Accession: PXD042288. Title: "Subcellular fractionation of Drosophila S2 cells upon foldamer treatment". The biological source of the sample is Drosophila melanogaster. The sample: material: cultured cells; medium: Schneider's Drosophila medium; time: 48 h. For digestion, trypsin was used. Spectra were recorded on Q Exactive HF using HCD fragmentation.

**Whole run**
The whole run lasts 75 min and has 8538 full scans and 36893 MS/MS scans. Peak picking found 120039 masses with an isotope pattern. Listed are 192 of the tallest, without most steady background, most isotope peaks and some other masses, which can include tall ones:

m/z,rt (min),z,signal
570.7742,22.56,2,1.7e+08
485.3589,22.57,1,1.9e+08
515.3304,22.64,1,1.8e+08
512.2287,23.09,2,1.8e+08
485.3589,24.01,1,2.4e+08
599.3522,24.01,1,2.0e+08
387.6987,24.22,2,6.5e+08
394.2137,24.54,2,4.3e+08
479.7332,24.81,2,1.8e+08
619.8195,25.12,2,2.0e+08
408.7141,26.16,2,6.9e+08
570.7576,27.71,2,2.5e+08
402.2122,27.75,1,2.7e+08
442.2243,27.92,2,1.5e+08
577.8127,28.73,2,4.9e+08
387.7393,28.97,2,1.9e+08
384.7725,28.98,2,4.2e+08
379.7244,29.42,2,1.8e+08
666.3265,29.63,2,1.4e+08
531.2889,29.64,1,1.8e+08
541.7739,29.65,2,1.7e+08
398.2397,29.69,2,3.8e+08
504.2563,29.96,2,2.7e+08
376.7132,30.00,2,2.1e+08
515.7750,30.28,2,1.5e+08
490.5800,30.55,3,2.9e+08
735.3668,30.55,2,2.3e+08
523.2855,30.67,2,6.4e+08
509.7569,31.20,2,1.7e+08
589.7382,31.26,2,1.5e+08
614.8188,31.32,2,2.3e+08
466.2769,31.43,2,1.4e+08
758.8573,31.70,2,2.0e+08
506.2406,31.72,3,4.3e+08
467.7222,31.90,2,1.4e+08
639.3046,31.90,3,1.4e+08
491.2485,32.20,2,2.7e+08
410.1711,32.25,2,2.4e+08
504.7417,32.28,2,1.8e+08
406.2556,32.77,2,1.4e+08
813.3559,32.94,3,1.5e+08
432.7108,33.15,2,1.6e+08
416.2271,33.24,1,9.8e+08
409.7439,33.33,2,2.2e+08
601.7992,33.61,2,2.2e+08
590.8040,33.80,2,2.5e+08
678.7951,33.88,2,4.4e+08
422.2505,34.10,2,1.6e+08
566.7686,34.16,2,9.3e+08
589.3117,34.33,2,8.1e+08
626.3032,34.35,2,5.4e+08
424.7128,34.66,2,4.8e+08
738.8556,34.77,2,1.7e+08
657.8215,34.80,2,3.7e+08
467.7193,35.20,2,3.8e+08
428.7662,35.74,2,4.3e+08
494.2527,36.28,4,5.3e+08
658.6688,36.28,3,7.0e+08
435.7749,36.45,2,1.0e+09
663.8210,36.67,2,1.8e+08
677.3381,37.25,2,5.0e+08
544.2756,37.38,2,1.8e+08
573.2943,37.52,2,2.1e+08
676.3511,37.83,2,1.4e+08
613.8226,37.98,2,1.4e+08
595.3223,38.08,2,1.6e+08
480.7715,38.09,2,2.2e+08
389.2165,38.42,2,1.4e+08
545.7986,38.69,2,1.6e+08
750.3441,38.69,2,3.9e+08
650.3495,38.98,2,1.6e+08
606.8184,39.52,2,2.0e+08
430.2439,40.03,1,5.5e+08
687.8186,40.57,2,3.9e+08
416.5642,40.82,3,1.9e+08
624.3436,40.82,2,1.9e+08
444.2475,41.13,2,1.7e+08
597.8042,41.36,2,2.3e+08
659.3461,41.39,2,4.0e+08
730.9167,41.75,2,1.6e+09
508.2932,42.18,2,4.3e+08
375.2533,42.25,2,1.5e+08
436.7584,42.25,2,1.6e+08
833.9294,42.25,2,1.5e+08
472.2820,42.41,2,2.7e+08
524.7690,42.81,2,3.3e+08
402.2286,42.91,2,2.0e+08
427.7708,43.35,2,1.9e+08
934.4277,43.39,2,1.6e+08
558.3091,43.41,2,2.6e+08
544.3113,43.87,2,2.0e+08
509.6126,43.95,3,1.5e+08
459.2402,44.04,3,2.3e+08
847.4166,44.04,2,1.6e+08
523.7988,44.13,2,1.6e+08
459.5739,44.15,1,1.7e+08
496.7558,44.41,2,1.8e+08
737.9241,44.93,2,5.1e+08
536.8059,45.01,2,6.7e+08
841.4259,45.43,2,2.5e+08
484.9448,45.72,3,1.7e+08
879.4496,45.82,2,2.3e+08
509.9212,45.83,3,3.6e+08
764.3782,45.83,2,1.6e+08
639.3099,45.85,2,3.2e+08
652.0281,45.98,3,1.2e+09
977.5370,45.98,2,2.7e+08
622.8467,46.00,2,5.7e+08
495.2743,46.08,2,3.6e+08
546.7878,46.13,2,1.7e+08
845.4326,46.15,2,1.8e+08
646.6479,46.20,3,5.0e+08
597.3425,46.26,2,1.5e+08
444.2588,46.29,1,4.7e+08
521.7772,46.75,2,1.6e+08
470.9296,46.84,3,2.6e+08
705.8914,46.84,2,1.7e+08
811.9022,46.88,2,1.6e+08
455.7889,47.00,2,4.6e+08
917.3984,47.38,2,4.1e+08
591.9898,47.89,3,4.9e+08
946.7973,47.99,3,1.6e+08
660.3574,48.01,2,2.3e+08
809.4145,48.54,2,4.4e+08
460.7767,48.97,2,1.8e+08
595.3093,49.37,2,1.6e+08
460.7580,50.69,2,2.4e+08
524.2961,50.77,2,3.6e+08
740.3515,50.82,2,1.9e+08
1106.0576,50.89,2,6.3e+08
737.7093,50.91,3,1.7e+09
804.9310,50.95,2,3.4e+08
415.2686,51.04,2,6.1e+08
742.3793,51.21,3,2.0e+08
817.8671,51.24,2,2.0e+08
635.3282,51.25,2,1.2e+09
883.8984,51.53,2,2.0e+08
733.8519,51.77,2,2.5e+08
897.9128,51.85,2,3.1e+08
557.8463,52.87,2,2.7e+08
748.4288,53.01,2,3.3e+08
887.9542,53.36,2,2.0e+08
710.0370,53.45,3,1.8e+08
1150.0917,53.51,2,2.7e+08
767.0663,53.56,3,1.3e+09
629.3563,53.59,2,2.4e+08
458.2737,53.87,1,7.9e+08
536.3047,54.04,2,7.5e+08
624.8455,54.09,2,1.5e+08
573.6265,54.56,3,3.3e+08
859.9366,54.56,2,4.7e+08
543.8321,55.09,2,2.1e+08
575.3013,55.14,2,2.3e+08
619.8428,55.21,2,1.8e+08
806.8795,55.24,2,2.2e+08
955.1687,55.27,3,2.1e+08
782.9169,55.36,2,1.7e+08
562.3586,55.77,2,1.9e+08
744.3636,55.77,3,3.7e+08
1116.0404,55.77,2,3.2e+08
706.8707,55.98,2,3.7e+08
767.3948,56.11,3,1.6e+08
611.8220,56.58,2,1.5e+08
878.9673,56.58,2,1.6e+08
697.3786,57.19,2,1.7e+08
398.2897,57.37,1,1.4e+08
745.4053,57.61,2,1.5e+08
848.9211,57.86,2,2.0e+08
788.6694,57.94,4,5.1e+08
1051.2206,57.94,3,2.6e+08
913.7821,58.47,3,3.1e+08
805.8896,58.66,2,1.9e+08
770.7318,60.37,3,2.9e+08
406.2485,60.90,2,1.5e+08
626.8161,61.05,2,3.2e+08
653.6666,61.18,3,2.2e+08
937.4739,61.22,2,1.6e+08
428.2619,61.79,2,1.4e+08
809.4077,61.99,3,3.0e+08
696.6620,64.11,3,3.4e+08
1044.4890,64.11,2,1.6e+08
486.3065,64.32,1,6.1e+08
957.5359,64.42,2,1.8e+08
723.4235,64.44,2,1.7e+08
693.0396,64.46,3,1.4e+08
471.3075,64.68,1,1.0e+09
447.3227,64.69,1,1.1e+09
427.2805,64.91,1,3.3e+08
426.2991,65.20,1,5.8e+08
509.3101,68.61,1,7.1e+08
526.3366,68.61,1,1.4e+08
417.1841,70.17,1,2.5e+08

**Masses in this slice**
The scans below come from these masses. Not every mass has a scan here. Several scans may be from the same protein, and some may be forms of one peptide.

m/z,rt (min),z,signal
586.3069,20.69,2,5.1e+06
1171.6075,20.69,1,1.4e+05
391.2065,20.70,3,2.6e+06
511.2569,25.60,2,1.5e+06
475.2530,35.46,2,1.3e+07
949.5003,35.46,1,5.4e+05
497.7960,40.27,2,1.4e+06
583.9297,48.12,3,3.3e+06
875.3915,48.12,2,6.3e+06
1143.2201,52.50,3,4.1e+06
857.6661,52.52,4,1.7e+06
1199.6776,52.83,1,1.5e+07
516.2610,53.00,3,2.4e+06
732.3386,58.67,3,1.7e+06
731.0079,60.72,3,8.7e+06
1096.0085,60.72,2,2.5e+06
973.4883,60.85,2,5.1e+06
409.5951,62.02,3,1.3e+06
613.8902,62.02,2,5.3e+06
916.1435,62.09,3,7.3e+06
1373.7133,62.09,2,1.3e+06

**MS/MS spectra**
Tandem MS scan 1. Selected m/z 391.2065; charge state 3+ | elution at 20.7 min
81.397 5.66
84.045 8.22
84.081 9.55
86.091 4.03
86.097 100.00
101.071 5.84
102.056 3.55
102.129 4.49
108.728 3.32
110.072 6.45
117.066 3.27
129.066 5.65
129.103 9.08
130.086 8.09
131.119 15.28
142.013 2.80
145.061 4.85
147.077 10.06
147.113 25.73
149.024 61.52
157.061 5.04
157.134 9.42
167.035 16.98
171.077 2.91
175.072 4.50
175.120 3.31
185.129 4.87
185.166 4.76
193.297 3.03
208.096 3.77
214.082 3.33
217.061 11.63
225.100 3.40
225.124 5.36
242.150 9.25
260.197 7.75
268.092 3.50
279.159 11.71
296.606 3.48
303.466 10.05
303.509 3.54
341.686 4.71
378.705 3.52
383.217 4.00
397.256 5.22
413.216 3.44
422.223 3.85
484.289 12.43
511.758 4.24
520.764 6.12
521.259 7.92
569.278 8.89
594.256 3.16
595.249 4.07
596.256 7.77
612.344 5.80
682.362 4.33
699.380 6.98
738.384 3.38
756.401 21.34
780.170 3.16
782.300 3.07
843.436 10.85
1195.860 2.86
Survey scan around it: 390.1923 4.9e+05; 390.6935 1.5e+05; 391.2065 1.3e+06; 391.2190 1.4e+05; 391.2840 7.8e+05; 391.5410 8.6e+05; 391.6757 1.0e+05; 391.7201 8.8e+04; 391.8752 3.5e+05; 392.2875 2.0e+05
Likeliest peptide: IQSSGSQSHLK [99%]
Fragment annotation:
  147.113 y1
  260.197 y2
  397.256 y3
  484.289 y4
  612.344 y5
  699.380 y6
  756.401 y7
  378.705 y7^2
  843.436 y8
  422.223 y8^2
  242.150 b2
  129.103 y1-18
  130.086 y1-17
  738.384 y7-18
  413.216 y8-18^2
  520.764 y10-18^2
  225.124 b2-17
  117.066 internal SG-28
  145.061 internal SG
  147.077 internal SS-28
  157.061 internal SS-18
  175.072 internal SS
  225.100 internal SH
  84.045 imm Q-17
  84.081 imm K-17
  86.097 imm L/I
  101.071 imm Q
  110.072 imm H

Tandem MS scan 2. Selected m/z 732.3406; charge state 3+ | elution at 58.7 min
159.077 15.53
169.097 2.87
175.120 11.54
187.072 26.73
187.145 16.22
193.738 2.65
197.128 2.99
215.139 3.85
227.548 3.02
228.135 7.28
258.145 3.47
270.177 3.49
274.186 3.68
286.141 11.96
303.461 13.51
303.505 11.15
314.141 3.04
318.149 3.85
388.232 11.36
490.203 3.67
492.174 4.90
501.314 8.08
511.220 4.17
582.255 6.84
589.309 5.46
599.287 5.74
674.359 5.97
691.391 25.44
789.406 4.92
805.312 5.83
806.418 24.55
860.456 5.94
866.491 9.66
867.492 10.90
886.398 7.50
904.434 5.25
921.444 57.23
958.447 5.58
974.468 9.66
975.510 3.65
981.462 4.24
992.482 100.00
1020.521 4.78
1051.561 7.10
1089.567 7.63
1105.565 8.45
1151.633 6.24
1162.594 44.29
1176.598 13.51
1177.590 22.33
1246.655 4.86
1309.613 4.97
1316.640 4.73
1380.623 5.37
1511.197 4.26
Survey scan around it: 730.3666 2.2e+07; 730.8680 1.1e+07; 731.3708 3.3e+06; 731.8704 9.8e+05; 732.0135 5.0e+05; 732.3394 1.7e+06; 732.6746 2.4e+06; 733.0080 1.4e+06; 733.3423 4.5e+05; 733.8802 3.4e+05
Likeliest peptide: DAVQNASEAM[Oxidation]GLADDW[Trp->Kynurenin]LNVR [90%]
Fragment annotation:
  175.120 y1
  274.186 y2
  388.232 y3
  501.314 y4
  691.391 y5
  806.418 y6
  921.444 y7
  992.482 y8
  1105.565 y9
  1162.594 y10
  1309.613 y11
  187.072 b2
  286.141 b3
  599.287 b6
  886.398 b9
  674.359 y5-17
  974.468 y8-18
  511.220 b5-17
  582.255 b6-17
  159.077 a2
  258.145 a3
  228.135 internal VQ
  318.149 internal M[Oxidation]GL
  492.174 internal ADDW[Trp->Kynurenin]

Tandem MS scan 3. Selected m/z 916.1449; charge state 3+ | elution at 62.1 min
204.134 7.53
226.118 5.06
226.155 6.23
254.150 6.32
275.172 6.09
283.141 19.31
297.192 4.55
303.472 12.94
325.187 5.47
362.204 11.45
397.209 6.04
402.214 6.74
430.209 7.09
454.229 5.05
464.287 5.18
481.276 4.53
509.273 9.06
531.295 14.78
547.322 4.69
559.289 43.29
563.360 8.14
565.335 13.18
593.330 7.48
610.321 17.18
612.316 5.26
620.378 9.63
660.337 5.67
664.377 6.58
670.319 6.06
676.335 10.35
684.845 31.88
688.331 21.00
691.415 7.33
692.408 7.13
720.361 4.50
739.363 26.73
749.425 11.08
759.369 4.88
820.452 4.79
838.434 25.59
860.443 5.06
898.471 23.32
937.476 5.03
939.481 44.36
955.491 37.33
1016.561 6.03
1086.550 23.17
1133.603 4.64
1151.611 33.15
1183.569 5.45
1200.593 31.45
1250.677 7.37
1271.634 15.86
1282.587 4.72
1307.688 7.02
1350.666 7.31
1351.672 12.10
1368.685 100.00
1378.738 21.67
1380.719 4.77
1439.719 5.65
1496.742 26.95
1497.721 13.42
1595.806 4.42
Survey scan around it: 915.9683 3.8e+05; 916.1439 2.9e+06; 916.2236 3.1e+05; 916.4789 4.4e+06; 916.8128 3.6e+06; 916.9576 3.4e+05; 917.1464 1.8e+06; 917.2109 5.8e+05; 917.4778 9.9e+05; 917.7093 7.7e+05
Likeliest peptide: AYGPGIEPIGPVVGAPANFTVETFSAGK [99%]
Fragment annotation:
  204.134 y2
  275.172 y3
  362.204 y4
  509.273 y5
  610.321 y6
  739.363 y7
  838.434 y8
  939.481 y9
  1086.550 y10
  1200.593 y11
  1271.634 y12
  1368.685 y13
  684.845 y13^2
  1439.719 y14
  720.361 y14^2
  1496.742 y15
  1595.806 y16
  559.289 b6
  688.331 b7
  898.471 b9
  955.491 b10
  1151.611 b12
  1250.677 b13
  1378.738 b15
  1183.569 y11-17
  1350.666 y13-18
  676.335 y13-17^2
  670.319 b7-18
  937.476 b10-18
  1133.603 b12-18
  531.295 a6
  660.337 a7
  226.118 internal GAP
  254.150 internal GPV
  283.141 internal PAN
  325.187 internal GPGI
  397.209 internal PGIE
  430.209 internal PANF
  464.287 internal PIGPV
  563.360 internal PIGPVV

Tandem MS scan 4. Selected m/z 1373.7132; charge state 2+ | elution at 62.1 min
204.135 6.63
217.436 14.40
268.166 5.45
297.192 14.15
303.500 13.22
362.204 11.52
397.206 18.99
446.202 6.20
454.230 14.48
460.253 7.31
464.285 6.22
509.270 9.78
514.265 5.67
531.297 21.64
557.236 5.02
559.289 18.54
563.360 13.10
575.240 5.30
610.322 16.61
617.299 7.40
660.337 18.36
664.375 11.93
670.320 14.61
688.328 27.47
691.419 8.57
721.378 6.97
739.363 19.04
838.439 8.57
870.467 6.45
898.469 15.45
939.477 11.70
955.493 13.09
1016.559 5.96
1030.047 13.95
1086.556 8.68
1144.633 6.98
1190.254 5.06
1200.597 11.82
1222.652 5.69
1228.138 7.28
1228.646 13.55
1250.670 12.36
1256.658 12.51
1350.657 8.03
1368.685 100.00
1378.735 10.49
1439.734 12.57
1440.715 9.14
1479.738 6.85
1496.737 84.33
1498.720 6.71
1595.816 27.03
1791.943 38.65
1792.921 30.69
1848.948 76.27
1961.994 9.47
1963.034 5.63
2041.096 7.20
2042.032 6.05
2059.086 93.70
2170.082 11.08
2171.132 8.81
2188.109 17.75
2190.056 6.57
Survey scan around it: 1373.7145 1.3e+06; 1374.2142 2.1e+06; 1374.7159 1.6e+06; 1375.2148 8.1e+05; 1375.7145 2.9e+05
The same neutral mass as scan 3, in a different charge state and at about the same time. Shared peaks include scan 3's y8, y9, y10, y11, y13, y14, y15 and y16.
Likeliest peptide: AYGPGIEPIGPVVGAPANFTVETFSAGK [99%]
Fragment annotation:
  204.135 y2
  362.204 y4
  509.270 y5
  610.322 y6
  739.363 y7
  838.439 y8
  939.477 y9
  1086.556 y10
  1200.597 y11
  1368.685 y13
  1439.734 y14
  1496.737 y15
  1595.816 y16
  1791.943 y18
  1848.948 y19
  1961.994 y20
  2059.086 y21
  1030.047 y21^2
  2188.109 y22
  1228.138 y25^2
  1256.658 y26^2
  446.202 b5
  559.289 b6
  688.328 b7
  898.469 b9
  955.493 b10
  1250.670 b13
  1378.735 b15
  1350.657 y13-18
  1479.738 y15-17
  2041.096 y21-18
  2042.032 y21-17
  2170.082 y22-18
  2171.132 y22-17
  670.320 b7-18
  531.297 a6
  660.337 a7
  870.467 a9
  268.166 internal PGI
  397.206 internal PGIE
  464.285 internal PIGPV
  1228.646 y25^2 13C

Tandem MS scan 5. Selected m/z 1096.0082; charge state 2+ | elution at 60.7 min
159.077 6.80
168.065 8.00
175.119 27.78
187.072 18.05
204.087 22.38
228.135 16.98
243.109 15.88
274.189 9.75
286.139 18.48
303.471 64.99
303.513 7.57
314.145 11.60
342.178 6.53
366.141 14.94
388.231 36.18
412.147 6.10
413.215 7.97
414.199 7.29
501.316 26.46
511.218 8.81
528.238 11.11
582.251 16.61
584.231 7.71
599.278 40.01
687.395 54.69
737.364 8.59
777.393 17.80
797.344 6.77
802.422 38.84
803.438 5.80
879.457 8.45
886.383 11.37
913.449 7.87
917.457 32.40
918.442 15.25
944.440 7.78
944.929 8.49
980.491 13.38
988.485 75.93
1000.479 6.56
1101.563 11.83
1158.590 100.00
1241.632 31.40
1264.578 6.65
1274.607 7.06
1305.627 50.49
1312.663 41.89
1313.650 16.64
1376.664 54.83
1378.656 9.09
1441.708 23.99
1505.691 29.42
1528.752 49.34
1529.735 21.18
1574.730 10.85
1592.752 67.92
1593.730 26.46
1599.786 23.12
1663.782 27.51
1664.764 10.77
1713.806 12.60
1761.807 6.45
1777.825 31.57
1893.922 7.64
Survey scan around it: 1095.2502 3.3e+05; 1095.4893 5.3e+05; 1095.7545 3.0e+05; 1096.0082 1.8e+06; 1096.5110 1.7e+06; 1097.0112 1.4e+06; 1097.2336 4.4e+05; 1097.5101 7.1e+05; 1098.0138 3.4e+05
Relative to scan 2, the neutral mass is about 4.00 Da lighter. Recurring here: that scan's b2, b3, b6, b9, y1, y2, y3 and y4. Shifted by that mass: scan 2's y5 to 687.395, y6 to 802.422, y7 to 917.457, y8 to 988.485, y9 to 1101.563.
Likeliest peptide: DAVQNASEAM[Oxidation]GLADDWLNVR [99%]
Fragment annotation:
  175.119 y1
  274.189 y2
  388.231 y3
  501.316 y4
  687.395 y5
  802.422 y6
  917.457 y7
  988.485 y8
  1101.563 y9
  1158.590 y10
  1305.627 y11
  1376.664 y12
  1505.691 y13
  1592.752 y14
  1663.782 y15
  1777.825 y16
  187.072 b2
  286.139 b3
  414.199 b4
  528.238 b5
  599.278 b6
  886.383 b9
  1241.632 y11-64
  1312.663 y12-64
  1441.708 y13-64
  1574.730 y14-18
  1599.786 y15-64
  944.440 y17-18^2
  944.929 y17-17^2
  511.218 b5-17
  582.251 b6-17
  797.344 b8-18
  159.077 a2
  228.135 internal VQ
  243.109 internal QN
  314.145 internal QNA
  342.178 internal VQN
  413.215 internal AVQN

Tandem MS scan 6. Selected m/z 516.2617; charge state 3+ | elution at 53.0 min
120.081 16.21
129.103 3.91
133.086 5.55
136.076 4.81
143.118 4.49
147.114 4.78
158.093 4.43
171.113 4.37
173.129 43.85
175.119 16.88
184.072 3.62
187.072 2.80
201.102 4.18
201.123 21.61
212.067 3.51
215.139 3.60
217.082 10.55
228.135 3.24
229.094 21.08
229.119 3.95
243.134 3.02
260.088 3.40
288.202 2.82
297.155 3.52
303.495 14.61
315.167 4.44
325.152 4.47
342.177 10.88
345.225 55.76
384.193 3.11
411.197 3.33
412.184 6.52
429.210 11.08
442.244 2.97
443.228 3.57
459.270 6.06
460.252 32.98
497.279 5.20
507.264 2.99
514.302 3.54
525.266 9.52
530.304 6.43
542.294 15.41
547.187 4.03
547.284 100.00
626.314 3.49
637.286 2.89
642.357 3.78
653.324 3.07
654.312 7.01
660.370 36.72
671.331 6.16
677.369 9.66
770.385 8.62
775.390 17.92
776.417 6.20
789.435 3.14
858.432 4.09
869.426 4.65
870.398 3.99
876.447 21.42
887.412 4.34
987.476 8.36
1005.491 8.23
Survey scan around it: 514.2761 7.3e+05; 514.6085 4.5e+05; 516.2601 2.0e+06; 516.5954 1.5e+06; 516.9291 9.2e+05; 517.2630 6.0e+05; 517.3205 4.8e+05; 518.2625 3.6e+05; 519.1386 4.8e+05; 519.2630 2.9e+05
Likeliest peptide: SINNLETDLSDGLR [99%]
Fragment annotation:
  175.119 y1
  288.202 y2
  345.225 y3
  460.252 y4
  547.284 y5
  660.370 y6
  775.390 y7
  876.447 y8
  1005.491 y9
  201.123 b2
  315.167 b3
  429.210 b4
  542.294 b5
  671.331 b6
  887.412 b8
  158.093 y1-17
  442.244 y4-18
  443.228 y4-17
  642.357 y6-18
  858.432 y8-18
  987.476 y9-18
  297.155 b3-18
  411.197 b4-18
  412.184 b4-17
  525.266 b5-17
  653.324 b6-18
  654.312 b6-17
  173.129 a2
  514.302 a5
  143.118 internal GL-28
  171.113 internal GL
  215.139 internal LE-28
  217.082 internal TD
  228.135 internal IN
  229.094 internal NN
  229.119 internal DL
  243.134 internal LE
  260.088 internal SDG
  342.177 internal INN

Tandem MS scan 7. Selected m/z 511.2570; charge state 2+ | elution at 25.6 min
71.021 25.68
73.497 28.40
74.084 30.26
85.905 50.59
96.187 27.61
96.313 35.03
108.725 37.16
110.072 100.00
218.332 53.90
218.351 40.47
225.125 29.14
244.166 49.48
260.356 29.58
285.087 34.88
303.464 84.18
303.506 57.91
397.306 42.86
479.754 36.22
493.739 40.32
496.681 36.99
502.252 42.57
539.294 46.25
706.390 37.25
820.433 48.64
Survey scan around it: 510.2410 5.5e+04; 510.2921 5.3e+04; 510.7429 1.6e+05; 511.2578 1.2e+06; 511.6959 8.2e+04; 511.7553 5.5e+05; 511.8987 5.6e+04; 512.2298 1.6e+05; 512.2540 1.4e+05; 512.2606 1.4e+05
Likeliest peptide: [Gln->pyro-Glu]-QLNGSGHTPK [90%]
Fragment annotation:
  244.166 y2
  539.294 y5
  225.125 b2
  502.252 precursor-18^2
  110.072 imm H

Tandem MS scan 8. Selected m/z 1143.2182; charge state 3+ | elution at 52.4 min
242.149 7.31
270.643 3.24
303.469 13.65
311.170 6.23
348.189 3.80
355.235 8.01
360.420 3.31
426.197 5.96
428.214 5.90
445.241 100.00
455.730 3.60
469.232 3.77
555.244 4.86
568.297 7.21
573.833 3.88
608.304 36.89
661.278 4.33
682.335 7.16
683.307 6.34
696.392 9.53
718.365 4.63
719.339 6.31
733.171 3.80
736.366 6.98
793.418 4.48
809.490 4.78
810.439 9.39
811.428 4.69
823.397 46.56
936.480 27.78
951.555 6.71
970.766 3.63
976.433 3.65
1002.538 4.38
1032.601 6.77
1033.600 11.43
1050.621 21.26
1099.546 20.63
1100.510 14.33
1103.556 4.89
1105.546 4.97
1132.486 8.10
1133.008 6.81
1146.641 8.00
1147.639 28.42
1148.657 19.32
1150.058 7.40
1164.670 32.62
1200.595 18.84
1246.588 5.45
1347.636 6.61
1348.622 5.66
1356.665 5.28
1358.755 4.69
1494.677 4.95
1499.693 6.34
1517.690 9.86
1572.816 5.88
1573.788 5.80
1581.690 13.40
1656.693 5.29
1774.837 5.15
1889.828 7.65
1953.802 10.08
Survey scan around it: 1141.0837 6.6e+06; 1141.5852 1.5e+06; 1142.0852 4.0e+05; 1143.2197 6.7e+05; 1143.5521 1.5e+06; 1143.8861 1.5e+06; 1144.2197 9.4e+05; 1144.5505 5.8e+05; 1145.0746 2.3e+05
Likeliest peptide: QLIKPEELVNPNVDEQSM[Oxidation]M[Oxidation]TYLSQYPNSK [99%]
Fragment annotation:
  348.189 y3
  445.241 y4
  608.304 y5
  736.366 y6
  823.397 y7
  936.480 y8
  1099.546 y9
  1200.595 y10
  1347.636 y11
  1494.677 y12
  1581.690 y13
  1953.802 y16
  1132.486 y19^2
  242.149 b2
  355.235 b3
  951.555 b8
  1050.621 b9
  1164.670 b10
  1246.588 b21^2
  428.214 y4-17
  719.339 y6-17
  1517.690 y13-64
  1889.828 y16-64
  1032.601 b9-18
  1033.600 b9-17
  1146.641 b10-18
  1147.639 b10-17
  573.833 b10-18^2
  1572.816 b14-17
  311.170 internal VNP
  426.197 internal PNVD
  469.232 internal PEEL
  555.244 internal PNVDE
  568.297 internal PEELV

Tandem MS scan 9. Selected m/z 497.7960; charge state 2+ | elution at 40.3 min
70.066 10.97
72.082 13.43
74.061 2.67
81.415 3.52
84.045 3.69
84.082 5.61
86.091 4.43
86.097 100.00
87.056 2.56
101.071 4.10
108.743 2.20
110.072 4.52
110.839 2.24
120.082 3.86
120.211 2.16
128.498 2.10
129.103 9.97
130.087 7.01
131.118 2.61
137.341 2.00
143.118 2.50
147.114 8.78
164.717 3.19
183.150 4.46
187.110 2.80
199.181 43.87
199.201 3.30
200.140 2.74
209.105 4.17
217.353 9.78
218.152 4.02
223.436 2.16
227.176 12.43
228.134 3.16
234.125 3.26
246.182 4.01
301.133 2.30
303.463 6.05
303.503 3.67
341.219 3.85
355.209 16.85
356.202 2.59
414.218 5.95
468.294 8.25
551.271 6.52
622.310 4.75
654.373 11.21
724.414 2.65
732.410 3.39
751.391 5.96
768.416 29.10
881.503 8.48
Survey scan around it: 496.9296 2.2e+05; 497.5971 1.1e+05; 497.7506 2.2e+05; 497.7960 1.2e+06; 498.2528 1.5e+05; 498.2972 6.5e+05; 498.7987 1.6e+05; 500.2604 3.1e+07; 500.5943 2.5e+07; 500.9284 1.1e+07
Likeliest peptide: LLNWIHAK [99%]
Fragment annotation:
  147.114 y1
  218.152 y2
  355.209 y3
  468.294 y4
  654.373 y5
  768.416 y6
  881.503 y7
  227.176 b2
  341.219 b3
  129.103 y1-18
  130.087 y1-17
  200.140 y2-18
  751.391 y6-17
  199.181 a2
  209.105 internal HA
  228.134 internal LN
  551.271 internal NWIH
  84.082 imm K-17
  86.097 imm L/I
  87.056 imm N
  110.072 imm H

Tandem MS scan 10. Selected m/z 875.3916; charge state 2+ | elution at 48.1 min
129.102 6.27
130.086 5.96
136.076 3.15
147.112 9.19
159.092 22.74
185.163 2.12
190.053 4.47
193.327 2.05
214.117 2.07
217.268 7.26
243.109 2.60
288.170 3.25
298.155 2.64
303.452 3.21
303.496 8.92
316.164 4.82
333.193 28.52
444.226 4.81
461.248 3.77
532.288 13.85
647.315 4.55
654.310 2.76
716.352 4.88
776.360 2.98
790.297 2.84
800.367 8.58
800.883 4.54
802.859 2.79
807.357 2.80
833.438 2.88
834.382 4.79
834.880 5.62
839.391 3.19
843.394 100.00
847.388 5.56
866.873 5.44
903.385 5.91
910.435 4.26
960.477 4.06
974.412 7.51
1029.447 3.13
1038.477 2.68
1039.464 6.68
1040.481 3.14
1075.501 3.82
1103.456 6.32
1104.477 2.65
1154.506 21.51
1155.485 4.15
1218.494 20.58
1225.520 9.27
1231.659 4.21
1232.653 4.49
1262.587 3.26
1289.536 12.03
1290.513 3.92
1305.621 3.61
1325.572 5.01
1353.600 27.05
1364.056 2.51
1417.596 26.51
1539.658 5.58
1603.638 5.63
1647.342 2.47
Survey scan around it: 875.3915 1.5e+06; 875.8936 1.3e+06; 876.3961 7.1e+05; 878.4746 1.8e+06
Likeliest peptide: [Acetyl]-M[Oxidation]EAERDLAEDAQWK [99%]
Fragment annotation:
  147.112 y1
  333.193 y2
  461.248 y3
  532.288 y4
  647.315 y5
  776.360 y6
  847.388 y7
  960.477 y8
  1075.501 y9
  716.352 y12^2
  190.053 b1
  790.297 b6
  903.385 b7
  974.412 b8
  1103.456 b9
  1218.494 b10
  1289.536 b11
  1417.596 b12
  1603.638 b13
  129.102 y1-18
  130.086 y1-17
  316.164 y2-17
  444.226 y3-17
  839.391 b7-64
  1039.464 b9-64
  843.394 precursor-64^2
  866.873 precursor-17^2
  159.092 imm W

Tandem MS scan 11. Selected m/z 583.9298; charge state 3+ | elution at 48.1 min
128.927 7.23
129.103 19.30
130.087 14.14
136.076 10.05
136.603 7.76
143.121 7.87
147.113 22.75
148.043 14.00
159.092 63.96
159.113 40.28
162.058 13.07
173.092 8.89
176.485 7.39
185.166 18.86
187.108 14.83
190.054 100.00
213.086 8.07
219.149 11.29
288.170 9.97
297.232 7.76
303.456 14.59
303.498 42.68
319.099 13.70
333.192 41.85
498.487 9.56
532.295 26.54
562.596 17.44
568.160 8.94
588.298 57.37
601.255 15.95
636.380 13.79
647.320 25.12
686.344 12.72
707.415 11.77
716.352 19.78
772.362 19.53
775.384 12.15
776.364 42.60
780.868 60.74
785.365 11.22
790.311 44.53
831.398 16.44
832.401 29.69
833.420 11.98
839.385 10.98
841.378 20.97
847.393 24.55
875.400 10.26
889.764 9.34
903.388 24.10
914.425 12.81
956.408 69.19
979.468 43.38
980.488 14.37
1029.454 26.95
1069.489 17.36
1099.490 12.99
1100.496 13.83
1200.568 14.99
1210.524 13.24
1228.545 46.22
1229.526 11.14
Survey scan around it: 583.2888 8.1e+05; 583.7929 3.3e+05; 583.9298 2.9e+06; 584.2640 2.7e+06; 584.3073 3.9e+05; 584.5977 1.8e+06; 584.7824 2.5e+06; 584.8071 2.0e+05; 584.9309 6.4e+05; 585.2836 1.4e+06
The same neutral mass as scan 10, at another charge and at about the same time. Shared peaks include that scan's b7, y1, y2, y4, y5, y6, y7 and y12^2.
Likeliest peptide: [Acetyl]-M[Oxidation]EAERDLAEDAQWK [99%]
Fragment annotation:
  147.113 y1
  333.192 y2
  532.295 y4
  647.320 y5
  776.364 y6
  847.393 y7
  716.352 y12^2
  780.868 y13^2
  190.054 b1
  319.099 b2
  790.311 b6
  903.388 b7
  129.103 y1-18
  130.087 y1-17
  772.362 y13-17^2
  956.408 b8-18
  162.058 a1
  562.596 precursor-64^3
  875.400 precursor^2
  159.092 imm W

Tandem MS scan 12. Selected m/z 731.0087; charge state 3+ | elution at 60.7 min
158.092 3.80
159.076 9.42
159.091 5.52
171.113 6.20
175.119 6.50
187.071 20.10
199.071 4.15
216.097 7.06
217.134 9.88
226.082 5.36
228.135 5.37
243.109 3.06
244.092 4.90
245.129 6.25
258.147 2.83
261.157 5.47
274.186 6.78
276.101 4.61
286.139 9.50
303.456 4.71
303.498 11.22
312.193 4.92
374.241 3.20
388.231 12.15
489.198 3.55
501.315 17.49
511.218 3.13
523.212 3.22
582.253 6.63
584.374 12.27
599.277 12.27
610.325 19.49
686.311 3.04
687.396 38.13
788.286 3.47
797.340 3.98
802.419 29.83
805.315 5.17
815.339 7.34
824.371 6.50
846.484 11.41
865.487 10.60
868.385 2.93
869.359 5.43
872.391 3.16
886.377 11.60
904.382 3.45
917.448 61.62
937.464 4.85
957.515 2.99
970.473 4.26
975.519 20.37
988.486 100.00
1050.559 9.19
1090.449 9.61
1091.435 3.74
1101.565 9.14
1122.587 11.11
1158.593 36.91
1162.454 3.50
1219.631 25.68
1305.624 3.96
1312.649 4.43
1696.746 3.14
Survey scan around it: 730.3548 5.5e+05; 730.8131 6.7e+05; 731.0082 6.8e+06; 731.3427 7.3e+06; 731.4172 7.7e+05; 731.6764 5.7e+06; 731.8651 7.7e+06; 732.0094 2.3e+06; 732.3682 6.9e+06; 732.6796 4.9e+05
Same neutral mass as scan 5, in a different charge state and at about the same time. Recurring here: scan 5's y4, y5, y6, y7, y8, y9, y10 and y11.
Likeliest peptide: DAVQNASEAM[Oxidation]GLADDWLNVR [99%]
Fragment annotation:
  175.119 y1
  274.186 y2
  388.231 y3
  501.315 y4
  687.396 y5
  802.419 y6
  917.448 y7
  988.486 y8
  1101.565 y9
  1158.593 y10
  1305.624 y11
  187.071 b2
  286.139 b3
  599.277 b6
  686.311 b7
  886.377 b9
  1090.449 b11
  158.092 y1-17
  970.473 y8-18
  511.218 b5-17
  582.253 b6-17
  797.340 b8-18
  868.385 b9-18
  869.359 b9-17
  159.076 a2
  258.147 a3
  171.113 internal AV
  228.135 internal VQ
  243.109 internal QN
  276.101 internal AM[Oxidation]G
  159.091 imm W
Another precursor seems to contribute: NEPFEDFPLLGGK, charge 2, m/z 731.87; its peaks: b2 244.092, y3 261.157, y4 374.241, y6 584.374, y9 975.519, y10 1122.587, y11 1219.631

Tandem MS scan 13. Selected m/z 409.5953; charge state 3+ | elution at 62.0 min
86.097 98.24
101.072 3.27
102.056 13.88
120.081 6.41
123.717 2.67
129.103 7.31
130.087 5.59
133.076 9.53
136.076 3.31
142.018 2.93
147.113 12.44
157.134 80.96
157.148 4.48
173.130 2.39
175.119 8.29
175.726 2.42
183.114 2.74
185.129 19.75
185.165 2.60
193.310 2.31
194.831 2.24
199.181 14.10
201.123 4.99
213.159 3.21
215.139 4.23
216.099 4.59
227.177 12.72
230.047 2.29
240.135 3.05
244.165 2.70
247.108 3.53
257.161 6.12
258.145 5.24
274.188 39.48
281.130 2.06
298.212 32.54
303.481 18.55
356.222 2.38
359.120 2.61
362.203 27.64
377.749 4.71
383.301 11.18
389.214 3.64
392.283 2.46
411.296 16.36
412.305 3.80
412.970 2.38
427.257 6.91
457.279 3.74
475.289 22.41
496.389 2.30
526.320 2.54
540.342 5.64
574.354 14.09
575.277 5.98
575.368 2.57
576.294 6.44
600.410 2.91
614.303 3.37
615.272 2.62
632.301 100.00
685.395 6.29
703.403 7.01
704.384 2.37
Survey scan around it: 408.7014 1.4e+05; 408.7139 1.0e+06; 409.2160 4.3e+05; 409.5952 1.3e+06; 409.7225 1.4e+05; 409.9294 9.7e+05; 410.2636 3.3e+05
Likeliest peptide: LIALIEVLSQK [99%]
Fragment annotation:
  147.113 y1
  362.203 y3
  475.289 y4
  574.354 y5
  703.403 y6
  227.177 b2
  298.212 b3
  411.296 b4
  129.103 y1-18
  130.087 y1-17
  257.161 y2-18
  258.145 y2-17
  457.279 y4-18
  685.395 y6-18
  199.181 a2
  383.301 a4
  427.257 internal ALIE
  86.097 imm L/I
  101.072 imm Q
  102.056 imm E

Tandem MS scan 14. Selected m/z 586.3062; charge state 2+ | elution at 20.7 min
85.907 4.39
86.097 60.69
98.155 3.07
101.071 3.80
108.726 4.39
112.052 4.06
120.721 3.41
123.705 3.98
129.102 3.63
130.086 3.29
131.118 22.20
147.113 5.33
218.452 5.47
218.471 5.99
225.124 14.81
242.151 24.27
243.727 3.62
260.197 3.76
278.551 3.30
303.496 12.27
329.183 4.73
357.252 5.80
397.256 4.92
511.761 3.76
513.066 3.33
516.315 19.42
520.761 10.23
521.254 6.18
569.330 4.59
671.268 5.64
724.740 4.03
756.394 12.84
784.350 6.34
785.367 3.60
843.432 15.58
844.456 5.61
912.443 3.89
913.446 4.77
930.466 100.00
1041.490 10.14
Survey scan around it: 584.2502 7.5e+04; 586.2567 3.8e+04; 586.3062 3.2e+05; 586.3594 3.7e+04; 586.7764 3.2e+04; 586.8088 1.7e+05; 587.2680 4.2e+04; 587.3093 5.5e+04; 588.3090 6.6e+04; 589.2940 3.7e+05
Same neutral mass as scan 1, at another charge and at about the same time. Shared peaks include that scan's b2, y1, y2, y3, y7 and y8.
Likeliest peptide: IQSSGSQSHLK [99%]
Fragment annotation:
  147.113 y1
  260.197 y2
  397.256 y3
  756.394 y7
  843.432 y8
  930.466 y9
  242.151 b2
  329.183 b3
  129.102 y1-18
  130.086 y1-17
  913.446 y9-17
  1041.490 y10-17
  520.761 y10-18^2
  521.254 y10-17^2
  225.124 b2-17
  86.097 imm L/I
  101.071 imm Q

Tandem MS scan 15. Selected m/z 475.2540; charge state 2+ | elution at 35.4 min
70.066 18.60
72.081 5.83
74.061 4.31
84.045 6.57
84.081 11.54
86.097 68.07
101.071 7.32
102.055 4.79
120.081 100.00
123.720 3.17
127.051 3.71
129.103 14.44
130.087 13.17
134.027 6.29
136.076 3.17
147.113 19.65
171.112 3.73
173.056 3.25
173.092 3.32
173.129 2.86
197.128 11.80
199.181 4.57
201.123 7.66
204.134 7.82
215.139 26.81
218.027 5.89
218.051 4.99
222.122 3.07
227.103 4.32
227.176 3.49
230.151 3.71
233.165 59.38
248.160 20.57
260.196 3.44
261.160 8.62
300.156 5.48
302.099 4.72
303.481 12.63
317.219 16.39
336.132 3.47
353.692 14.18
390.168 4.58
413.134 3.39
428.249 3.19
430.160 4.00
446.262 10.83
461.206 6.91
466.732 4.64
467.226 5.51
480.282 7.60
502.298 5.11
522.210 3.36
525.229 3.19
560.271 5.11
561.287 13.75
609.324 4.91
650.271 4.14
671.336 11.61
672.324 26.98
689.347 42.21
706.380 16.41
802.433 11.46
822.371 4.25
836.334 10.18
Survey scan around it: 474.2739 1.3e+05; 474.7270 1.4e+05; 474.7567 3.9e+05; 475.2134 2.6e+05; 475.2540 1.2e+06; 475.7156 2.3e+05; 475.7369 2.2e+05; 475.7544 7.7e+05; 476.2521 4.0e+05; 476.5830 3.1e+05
Likeliest peptide: FLQDEGIK [99%]
Fragment annotation:
  147.113 y1
  260.196 y2
  317.219 y3
  446.262 y4
  561.287 y5
  689.347 y6
  802.433 y7
  261.160 b2
  129.103 y1-18
  130.087 y1-17
  428.249 y4-18
  671.336 y6-18
  672.324 y6-17
  233.165 a2
  171.112 internal GI
  300.156 internal EGI
  302.099 internal DEG
  430.160 internal QDEG
  84.045 imm E-18
  84.081 imm K-17
  86.097 imm L/I
  101.071 imm Q
  102.055 imm E
  120.081 imm F

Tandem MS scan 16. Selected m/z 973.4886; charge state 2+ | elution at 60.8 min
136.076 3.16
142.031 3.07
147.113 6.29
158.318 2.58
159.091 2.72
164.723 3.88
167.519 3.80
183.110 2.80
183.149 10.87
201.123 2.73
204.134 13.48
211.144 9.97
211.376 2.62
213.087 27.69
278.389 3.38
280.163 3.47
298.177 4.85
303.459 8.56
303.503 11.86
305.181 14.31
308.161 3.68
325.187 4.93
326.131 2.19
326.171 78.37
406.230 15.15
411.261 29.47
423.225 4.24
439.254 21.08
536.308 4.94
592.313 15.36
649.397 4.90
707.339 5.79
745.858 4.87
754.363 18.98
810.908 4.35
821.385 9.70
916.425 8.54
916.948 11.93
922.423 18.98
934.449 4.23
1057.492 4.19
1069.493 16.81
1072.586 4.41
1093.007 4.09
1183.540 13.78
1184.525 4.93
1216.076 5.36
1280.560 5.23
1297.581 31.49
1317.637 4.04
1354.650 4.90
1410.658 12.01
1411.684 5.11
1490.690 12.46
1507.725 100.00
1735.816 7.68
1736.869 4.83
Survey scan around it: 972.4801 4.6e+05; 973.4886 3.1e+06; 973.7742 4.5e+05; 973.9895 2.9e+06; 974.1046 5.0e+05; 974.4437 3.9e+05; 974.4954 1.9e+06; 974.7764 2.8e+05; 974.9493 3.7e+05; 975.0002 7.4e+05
Likeliest peptide: IPDLPINNFTNDWTTGK [99%]
Fragment annotation:
  147.113 y1
  204.134 y2
  305.181 y3
  406.230 y4
  592.313 y5
  707.339 y6
  821.385 y7
  922.423 y8
  1069.493 y9
  1183.540 y10
  1297.581 y11
  1410.658 y12
  1507.725 y13
  754.363 y13^2
  810.908 y14^2
  1735.816 y15
  916.948 y16^2
  211.144 b2
  326.171 b3
  439.254 b4
  536.308 b5
  649.397 b6
  1354.650 b12
  1280.560 y11-17
  1490.690 y13-17
  745.858 y13-17^2
  308.161 b3-18
  183.149 a2
  298.177 a3
  411.261 a4
  213.087 internal PD
  325.187 internal PIN
  423.225 internal PDLP
  159.091 imm W

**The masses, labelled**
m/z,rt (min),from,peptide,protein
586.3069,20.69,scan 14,IQSSGSQSHLK,a variant or close relative of cher
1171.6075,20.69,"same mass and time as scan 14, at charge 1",IQSSGSQSHLK,a variant or close relative of cher
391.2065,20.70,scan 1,IQSSGSQSHLK,a variant or close relative of cher
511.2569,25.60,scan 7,[Gln->pyro-Glu]-QLNGSGHTPK,cher
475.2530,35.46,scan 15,FLQDEGIK,cher
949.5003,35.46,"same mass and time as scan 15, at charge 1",FLQDEGIK,cher
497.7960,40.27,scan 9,LLNWIHAK,cher
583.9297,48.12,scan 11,[Acetyl]-M[Oxidation]EAERDLAEDAQWK,cher
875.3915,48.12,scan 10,[Acetyl]-M[Oxidation]EAERDLAEDAQWK,cher
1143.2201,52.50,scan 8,QLIKPEELVNPNVDEQSM[Oxidation]M[Oxidation]TYLSQYPNSK,cher
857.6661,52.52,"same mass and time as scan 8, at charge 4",QLIKPEELVNPNVDEQSM[Oxidation]M[Oxidation]TYLSQYPNSK,cher
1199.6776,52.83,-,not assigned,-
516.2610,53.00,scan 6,SINNLETDLSDGLR,cher
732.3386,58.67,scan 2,DAVQNASEAM[Oxidation]GLADDW[Trp->Kynurenin]LNVR,cher
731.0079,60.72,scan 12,DAVQNASEAM[Oxidation]GLADDWLNVR,cher
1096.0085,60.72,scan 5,DAVQNASEAM[Oxidation]GLADDWLNVR,cher
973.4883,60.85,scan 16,IPDLPINNFTNDWTTGK,cher
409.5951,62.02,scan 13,LIALIEVLSQK,cher
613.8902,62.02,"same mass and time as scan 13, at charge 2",LIALIEVLSQK,cher
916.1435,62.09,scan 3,AYGPGIEPIGPVVGAPANFTVETFSAGK,cher
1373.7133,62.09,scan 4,AYGPGIEPIGPVVGAPANFTVETFSAGK,cher

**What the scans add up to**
- Scans 1, 2, 3, 4, 5, 6, 7, 8, 9, 10, 11, 12, 13, 14, 15 and 16: 11 peptides of Filamin-A (cher, Q9VEN1) or of its close relatives.